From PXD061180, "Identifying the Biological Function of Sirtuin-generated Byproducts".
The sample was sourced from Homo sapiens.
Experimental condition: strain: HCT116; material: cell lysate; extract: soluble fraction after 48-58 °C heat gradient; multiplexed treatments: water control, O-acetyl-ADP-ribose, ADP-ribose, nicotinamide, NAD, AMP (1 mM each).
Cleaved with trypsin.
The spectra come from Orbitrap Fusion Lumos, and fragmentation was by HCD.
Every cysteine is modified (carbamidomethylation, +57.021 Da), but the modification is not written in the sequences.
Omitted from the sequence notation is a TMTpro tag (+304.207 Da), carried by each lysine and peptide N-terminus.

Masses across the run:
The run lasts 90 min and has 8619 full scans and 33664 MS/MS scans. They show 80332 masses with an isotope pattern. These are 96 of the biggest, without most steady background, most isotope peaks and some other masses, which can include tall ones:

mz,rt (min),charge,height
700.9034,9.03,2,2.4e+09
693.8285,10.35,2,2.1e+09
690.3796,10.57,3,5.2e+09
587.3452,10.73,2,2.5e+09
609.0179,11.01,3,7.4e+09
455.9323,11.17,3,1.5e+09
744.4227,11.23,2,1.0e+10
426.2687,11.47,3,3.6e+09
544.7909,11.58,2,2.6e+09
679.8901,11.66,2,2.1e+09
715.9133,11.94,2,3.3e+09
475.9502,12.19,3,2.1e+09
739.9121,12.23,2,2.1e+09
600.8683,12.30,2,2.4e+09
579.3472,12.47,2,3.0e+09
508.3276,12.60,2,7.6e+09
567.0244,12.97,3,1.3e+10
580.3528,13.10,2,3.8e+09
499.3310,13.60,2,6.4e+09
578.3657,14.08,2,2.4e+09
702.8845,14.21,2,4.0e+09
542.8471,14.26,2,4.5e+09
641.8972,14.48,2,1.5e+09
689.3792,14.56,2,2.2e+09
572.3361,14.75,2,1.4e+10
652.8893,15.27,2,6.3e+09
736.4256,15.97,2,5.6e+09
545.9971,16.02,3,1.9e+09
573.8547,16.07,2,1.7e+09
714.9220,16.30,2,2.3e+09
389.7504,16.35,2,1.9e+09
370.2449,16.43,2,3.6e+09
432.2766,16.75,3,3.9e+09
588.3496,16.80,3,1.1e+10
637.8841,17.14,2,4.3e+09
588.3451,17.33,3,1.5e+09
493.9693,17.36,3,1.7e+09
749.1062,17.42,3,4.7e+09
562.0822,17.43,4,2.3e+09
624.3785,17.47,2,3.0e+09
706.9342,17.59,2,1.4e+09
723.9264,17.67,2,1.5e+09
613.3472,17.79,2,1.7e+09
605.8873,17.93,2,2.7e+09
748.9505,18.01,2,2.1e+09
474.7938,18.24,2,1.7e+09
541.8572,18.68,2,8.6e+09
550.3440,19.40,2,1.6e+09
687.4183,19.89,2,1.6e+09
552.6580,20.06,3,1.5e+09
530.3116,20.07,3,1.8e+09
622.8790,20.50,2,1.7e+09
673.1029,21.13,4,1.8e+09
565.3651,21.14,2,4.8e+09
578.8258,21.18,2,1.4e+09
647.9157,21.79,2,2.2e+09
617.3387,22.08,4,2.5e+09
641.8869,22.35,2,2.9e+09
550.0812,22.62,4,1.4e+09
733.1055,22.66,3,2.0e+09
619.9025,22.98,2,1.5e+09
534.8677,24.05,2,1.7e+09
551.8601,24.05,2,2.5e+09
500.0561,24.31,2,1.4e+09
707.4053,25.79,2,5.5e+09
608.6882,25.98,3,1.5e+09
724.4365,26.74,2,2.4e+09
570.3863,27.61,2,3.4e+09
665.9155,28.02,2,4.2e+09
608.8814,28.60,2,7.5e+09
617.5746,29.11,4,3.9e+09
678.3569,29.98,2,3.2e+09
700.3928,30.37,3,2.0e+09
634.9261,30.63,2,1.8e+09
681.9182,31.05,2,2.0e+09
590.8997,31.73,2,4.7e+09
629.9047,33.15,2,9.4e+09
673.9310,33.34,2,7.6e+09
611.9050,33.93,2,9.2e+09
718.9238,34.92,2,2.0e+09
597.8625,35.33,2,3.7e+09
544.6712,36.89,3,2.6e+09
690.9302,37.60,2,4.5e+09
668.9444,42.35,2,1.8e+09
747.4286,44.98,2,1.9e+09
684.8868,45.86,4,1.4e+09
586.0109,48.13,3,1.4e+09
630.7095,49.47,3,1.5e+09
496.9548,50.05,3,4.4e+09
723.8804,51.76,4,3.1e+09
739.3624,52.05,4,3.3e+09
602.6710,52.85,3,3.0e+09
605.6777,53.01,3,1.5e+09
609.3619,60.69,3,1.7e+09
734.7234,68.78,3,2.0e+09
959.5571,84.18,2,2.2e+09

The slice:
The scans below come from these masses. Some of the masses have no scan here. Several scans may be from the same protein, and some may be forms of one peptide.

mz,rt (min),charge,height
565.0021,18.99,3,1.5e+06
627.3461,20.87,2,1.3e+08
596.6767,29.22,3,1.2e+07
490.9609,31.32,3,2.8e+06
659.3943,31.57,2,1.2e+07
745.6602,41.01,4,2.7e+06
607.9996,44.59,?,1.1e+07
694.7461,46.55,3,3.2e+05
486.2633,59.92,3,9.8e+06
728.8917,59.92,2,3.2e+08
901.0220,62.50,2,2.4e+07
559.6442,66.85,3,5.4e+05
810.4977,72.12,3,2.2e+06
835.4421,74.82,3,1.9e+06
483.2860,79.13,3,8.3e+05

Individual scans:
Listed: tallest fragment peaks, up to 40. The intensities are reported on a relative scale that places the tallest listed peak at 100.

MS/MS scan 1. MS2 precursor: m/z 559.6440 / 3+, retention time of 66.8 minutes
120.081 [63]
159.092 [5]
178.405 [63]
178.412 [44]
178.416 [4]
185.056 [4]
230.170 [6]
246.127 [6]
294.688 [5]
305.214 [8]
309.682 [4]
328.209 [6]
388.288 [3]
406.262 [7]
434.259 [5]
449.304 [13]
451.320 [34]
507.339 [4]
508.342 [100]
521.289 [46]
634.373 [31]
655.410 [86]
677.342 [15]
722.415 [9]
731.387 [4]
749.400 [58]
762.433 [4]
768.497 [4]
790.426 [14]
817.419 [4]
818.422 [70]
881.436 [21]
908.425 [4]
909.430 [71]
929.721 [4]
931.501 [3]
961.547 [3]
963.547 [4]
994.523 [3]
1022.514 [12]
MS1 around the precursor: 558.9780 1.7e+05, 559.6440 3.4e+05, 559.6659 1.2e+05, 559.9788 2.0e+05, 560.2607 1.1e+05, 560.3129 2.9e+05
Ion assignments: immonium F 120.08; whole tag 305.21; y3++ 328.21; b1 406.26; y1 451.32; y2 508.34; b2 521.29; b3 634.37; y3 655.41; b4-H2O 731.39; b4 749.40; y4 768.50; a5 881.44; b5 909.43; a6 994.52; b6 1022.51
Suggested sequence: TDLDCIFGK
How sure: 99%
Source protein: PIN2/TERF1-interacting telomerase inhibitor 1 (PINX1, Q96BK5)

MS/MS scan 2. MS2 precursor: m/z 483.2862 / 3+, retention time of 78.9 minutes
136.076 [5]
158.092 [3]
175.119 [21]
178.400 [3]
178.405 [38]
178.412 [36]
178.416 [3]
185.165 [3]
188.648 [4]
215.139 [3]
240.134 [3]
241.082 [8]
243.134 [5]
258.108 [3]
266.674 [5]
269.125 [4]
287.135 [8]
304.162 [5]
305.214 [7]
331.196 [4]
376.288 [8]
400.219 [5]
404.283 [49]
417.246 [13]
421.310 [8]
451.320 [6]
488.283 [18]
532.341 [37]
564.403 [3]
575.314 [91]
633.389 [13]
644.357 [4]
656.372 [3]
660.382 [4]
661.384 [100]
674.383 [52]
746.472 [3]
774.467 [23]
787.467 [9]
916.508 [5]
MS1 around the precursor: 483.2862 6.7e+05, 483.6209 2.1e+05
Ion assignments: y1-NH3 158.09; y1 175.12; int. EL-CO 215.14; int. EL 243.13; int. QE 258.11; y2-NH3 287.14; y2 304.16; whole tag 305.21; a1 376.29; y3-NH3 400.22; b1 404.28; y3 417.25; y4 488.28; b2 532.34; y5 575.31; a3 633.39; b3-NH3 644.36; y6-H2O 656.37; b3 661.38; y6 674.38; a4 746.47; b4 774.47; y7 787.47; y8 916.51
Suggested sequence: VQELVSALER
How sure: 99%
Source protein: Colorectal mutant cancer protein (MCC, P23508)

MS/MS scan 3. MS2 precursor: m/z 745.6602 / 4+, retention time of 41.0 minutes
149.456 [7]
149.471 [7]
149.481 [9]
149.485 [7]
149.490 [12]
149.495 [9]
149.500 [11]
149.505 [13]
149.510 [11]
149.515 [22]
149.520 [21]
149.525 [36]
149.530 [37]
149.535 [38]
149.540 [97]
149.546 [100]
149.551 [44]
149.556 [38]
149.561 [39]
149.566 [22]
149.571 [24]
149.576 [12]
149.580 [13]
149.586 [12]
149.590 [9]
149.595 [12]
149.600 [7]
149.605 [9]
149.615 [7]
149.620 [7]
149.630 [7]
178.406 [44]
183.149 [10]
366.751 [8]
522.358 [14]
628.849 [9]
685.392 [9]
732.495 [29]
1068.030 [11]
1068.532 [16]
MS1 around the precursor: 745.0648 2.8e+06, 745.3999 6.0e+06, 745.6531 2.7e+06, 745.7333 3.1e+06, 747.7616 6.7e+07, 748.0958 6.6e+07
Ion assignments: y4++ 366.75; y2 522.36; b9++ 628.85; b10++ 685.39; y4 732.50; b18++ 1068.03; b18++ isotope 1068.53
Suggested sequence: RPINPSTGELSTSSSSNDIPIAK
How sure: 60%
Source protein: Colorectal mutant cancer protein (MCC, P23508), if the peptide is right

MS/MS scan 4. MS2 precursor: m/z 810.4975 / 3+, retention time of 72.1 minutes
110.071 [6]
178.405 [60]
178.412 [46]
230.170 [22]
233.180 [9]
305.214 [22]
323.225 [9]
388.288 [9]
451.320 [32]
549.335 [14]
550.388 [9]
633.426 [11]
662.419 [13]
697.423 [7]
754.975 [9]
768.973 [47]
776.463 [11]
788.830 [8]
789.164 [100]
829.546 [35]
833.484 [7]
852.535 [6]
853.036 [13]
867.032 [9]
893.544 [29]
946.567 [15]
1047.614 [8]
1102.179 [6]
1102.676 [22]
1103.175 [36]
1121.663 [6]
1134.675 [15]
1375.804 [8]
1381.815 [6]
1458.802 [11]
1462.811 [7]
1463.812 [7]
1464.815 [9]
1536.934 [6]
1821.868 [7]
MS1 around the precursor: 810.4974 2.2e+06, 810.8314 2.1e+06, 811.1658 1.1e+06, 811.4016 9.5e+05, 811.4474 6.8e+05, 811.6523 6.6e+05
Ion assignments: whole tag 305.21; y1 451.32; b2 549.34; y2 550.39; y3-CH4SO 633.43; b3 662.42; y3 697.42; b9++ 768.97; b4 776.46; prec-CH4SO+++ 789.16; y5-CH4SO 829.55; b5 833.48; b11++ 867.03; y5 893.54; b6 946.57; b7 1047.61; b9 1536.93
Suggested sequence: PFLNGLTGKPVM[+15.9949]VK
How sure: 99%
Source protein: Small nuclear ribonucleoprotein F (SNRPF, P62306)

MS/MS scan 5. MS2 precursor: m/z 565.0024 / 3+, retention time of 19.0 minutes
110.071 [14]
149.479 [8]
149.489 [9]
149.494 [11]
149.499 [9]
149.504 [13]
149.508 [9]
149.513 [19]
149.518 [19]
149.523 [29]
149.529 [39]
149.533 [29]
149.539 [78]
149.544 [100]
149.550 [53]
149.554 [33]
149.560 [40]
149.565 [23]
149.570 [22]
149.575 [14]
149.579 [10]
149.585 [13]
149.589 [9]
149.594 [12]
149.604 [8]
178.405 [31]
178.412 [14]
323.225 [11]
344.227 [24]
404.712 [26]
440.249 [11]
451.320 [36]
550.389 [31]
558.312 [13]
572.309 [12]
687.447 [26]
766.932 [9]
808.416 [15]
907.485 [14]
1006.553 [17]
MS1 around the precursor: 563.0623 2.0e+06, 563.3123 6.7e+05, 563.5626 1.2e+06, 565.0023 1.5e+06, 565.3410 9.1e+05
Ion assignments: immonium H 110.07; y3++ 344.23; y1 451.32; y2 550.39; b8++ 572.31; y3 687.45; b5 808.42; b6 907.49; b7 1006.55
Suggested sequence: PGSFDVVHVK
How sure: 99%
Source protein: Small ribosomal subunit protein eS4, X isoform (RPS4X, P62701) (or a close relative)

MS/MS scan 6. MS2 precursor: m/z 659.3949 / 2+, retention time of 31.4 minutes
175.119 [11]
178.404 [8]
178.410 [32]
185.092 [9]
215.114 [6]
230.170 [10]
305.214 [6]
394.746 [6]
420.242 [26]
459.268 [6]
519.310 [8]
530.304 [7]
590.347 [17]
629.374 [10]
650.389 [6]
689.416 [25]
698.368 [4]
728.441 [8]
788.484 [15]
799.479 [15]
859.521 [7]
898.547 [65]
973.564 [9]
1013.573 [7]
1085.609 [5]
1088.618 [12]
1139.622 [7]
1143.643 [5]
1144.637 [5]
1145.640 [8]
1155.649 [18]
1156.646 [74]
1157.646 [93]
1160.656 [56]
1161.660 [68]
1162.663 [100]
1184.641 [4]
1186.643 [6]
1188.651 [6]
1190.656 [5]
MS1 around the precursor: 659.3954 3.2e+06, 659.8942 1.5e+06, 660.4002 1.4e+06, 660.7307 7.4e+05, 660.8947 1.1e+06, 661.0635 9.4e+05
Ion assignments: y1 175.12; y2-NH3 215.11; whole tag 305.21; b1 420.24; y5 459.27; b2 519.31; y6 530.30; b3 590.35; y7 629.37; prec-H2O++ 650.39; b4 689.42; y8 728.44; b5 788.48; y9 799.48; b6 859.52; y10 898.55; b8 973.56
Suggested sequence: DVAVVAGGLGR
How sure: 99%
Source protein: V-type proton ATPase subunit S1 (ATP6AP1, Q15904)

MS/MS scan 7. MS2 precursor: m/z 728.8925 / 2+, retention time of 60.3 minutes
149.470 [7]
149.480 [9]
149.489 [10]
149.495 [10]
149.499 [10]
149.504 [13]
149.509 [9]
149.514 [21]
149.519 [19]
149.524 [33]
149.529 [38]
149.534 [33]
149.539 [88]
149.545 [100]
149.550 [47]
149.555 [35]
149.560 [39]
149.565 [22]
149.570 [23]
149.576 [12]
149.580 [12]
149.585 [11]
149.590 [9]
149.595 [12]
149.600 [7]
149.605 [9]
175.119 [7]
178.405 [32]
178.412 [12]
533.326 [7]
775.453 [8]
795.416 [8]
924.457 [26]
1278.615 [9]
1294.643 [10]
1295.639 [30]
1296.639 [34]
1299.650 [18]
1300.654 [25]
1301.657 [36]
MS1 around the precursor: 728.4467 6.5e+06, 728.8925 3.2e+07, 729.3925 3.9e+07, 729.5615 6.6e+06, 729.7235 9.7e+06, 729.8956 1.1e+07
Ion assignments: y1 175.12; b2 533.33; b4 775.45; y6 795.42; y7 924.46
Suggested sequence: LDELYGTWR
How sure: 90%
Source protein: Large ribosomal subunit protein uL4 (RPL4, P36578)

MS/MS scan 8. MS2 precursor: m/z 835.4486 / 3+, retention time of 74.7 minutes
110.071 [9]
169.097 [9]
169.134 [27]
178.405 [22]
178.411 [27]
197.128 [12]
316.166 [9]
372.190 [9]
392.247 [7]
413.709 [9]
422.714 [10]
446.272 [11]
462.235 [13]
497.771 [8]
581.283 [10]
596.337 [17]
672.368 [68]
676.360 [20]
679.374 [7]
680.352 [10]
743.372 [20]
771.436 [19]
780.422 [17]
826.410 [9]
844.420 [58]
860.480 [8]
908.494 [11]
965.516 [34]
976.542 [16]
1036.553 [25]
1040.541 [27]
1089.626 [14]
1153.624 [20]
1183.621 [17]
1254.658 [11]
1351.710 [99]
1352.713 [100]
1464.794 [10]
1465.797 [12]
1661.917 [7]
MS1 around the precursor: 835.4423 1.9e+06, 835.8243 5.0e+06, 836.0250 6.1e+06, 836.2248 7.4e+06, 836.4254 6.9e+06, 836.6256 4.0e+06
Ion assignments: immonium H 110.07; int. PA 169.10; int. PV-CO 169.13; int. PV 197.13; int. PAF 316.17; b1 392.25; y4 446.27; int. PAFAGH 581.28; b3 596.34; y6 672.37; y13++ 676.36; b4-CH4SO 679.37; b4 743.37; y7 771.44; b5-CH4SO 780.42; b5-H2O 826.41; b5 844.42; y8 908.49; y9 965.52; b7-CH4SO 976.54; y10 1036.55; b7 1040.54; b8-CH4SO 1089.63; b8 1153.62; y11 1183.62; y12 1254.66; y13 1351.71; y13 isotope 1352.71; y14 1464.79; y14 isotope 1465.80
Suggested sequence: SFGM[+15.9949]TPVLPAFAGHVPEAVTR
How sure: 99%
Source protein: Alpha-N-acetylglucosaminidase (NAGLU, P54802)

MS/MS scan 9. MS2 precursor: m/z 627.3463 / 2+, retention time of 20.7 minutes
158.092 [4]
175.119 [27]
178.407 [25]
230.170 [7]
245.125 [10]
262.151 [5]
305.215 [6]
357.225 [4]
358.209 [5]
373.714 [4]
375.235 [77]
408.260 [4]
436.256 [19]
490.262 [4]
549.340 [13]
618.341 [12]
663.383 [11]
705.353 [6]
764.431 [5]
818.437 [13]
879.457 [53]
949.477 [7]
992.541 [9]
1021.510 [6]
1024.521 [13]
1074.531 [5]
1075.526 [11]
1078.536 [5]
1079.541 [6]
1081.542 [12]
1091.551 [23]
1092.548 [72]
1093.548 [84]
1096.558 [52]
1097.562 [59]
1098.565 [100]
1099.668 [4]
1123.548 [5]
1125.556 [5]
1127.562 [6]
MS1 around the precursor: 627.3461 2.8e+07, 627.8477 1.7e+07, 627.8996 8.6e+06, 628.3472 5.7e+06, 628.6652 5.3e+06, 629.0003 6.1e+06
Ion assignments: y1-NH3 158.09; y1 175.12; y2-NH3 245.13; y2 262.15; whole tag 305.22; y3-H2O 357.23; y3-NH3 358.21; y3 375.24; a1 408.26; b1 436.26; y4 490.26; b2 549.34; prec-H2O++ 618.34; b3 663.38; y6 705.35; b4 764.43; y7 818.44; b5 879.46; b6 992.54
Suggested sequence: MINTDLSR
How sure: 99%
Source protein: Large ribosomal subunit protein uL4 (RPL4, P36578)

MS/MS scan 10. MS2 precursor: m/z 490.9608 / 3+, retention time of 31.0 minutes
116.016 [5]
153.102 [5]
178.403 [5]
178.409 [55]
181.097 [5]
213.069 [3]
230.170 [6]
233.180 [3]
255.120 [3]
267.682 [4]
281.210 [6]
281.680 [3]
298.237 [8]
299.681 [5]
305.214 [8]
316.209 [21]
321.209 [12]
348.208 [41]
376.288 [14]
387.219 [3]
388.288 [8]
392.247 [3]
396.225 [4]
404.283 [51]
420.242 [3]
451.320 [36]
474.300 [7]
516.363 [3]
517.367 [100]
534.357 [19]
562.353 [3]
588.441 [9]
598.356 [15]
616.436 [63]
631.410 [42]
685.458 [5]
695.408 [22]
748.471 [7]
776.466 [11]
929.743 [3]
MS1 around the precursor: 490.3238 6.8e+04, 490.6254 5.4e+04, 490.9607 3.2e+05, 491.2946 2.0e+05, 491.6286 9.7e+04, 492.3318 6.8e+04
Ion assignments: y2-CH4SO++ 267.68; y2++ 299.68; whole tag 305.21; y3-CH4SO++ 316.21; y3++ 348.21; a1 376.29; b1 404.28; y1 451.32; b2 517.37; y2-CH4SO 534.36; a3 588.44; y2 598.36; b3 616.44; y3-CH4SO 631.41; y3 695.41; a4 748.47; b4 776.47
Suggested sequence: VLVCPM[+15.9949]K
How sure: 99%
Source protein: Retinoblastoma-binding protein 5 (RBBP5, Q15291)

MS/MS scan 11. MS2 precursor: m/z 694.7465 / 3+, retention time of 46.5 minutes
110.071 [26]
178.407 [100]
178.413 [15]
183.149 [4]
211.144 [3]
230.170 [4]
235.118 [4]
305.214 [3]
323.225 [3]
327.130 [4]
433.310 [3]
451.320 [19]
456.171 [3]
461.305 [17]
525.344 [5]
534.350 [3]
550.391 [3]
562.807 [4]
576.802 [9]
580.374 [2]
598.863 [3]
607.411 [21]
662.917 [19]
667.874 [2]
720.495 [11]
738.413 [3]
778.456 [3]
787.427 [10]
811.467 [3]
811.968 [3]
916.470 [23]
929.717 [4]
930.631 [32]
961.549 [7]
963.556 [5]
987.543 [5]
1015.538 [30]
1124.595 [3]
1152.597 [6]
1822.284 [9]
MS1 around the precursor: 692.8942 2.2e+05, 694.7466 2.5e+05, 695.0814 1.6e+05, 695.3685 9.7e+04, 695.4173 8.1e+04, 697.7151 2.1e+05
Ion assignments: immonium H 110.07; int. PL-CO 183.15; int. PL 211.14; int. HP 235.12; whole tag 305.21; int. PND 327.13; a2 433.31; y1 451.32; int. PNDE 456.17; b2 461.31; y7++ 534.35; y2 550.39; b8++ 576.80; y3 607.41; y4 720.50; b11++ 738.41; b5 787.43; y12++ 811.47; y12++ isotope 811.97; b6 916.47; y6 930.63; a7 987.54; b7 1015.54; b8 1152.60
Suggested sequence: GVPNDEVHPLLGVK
How sure: 99%
Source protein: Retinoblastoma-binding protein 5 (RBBP5, Q15291)

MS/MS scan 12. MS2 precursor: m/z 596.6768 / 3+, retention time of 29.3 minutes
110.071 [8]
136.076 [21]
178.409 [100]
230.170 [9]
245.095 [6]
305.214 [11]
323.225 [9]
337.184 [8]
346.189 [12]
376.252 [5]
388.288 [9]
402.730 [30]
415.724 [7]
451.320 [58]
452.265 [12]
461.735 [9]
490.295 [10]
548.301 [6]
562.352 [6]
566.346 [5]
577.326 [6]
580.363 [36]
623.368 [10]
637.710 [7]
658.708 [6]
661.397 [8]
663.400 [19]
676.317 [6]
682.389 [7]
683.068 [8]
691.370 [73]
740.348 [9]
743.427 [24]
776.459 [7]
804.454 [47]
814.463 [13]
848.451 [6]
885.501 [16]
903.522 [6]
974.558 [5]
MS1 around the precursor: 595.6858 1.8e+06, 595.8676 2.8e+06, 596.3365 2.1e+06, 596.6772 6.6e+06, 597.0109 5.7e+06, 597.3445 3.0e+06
Ion assignments: immonium Y 136.08; whole tag 305.21; b1 376.25; y1 451.32; b2 490.30; y2-H2O 562.35; b3 577.33; y2 580.36; b4 691.37; y3 743.43; a5 776.46; b5 804.45; y4 814.46; y5 885.50; b6 903.52; b7 974.56
Suggested sequence: ANSNLVAAYEK
How sure: 99%
Source protein: Colorectal mutant cancer protein (MCC, P23508)

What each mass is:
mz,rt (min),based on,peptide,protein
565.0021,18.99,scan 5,PGSFDVVHVK,RPS4X (or a close relative)
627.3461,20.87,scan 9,MINTDLSR,RPL4
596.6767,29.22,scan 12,ANSNLVAAYEK,MCC
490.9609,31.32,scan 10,VLVCPM[+15.9949]K,RBBP5
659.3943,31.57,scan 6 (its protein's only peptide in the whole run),DVAVVAGGLGR,ATP6AP1 (rests on one peptide)
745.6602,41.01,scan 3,RPINPSTGELSTSSSSNDIPIAK (uncertain),"MCC, if the peptide is right"
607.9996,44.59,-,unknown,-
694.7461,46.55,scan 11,GVPNDEVHPLLGVK,RBBP5
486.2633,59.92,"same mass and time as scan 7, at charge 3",LDELYGTWR,RPL4
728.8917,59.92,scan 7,LDELYGTWR,RPL4
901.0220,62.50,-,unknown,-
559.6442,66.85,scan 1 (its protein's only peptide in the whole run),TDLDCIFGK,PINX1 (rests on one peptide)
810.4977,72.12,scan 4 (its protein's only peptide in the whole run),PFLNGLTGKPVM[+15.9949]VK,SNRPF (rests on one peptide)
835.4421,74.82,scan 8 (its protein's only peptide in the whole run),SFGM[+15.9949]TPVLPAFAGHVPEAVTR,NAGLU (rests on one peptide)
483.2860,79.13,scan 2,VQELVSALER,MCC

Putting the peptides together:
- Scans 2 and 12: 2 peptides of Colorectal mutant cancer protein (MCC, P23508). These scans cover residues 737-746 and 768-778 of its 829 residues. Scan 3 may belong here too.
- Scans 7 and 9: 2 peptides of Large ribosomal subunit protein uL4 (RPL4, P36578). These scans cover residues 260-268 and 284-291 of its 427 residues.
- Scans 10 and 11: 2 peptides of Retinoblastoma-binding protein 5 (RBBP5, Q15291). These scans cover residues 123-129 and 461-474 of its 538 residues.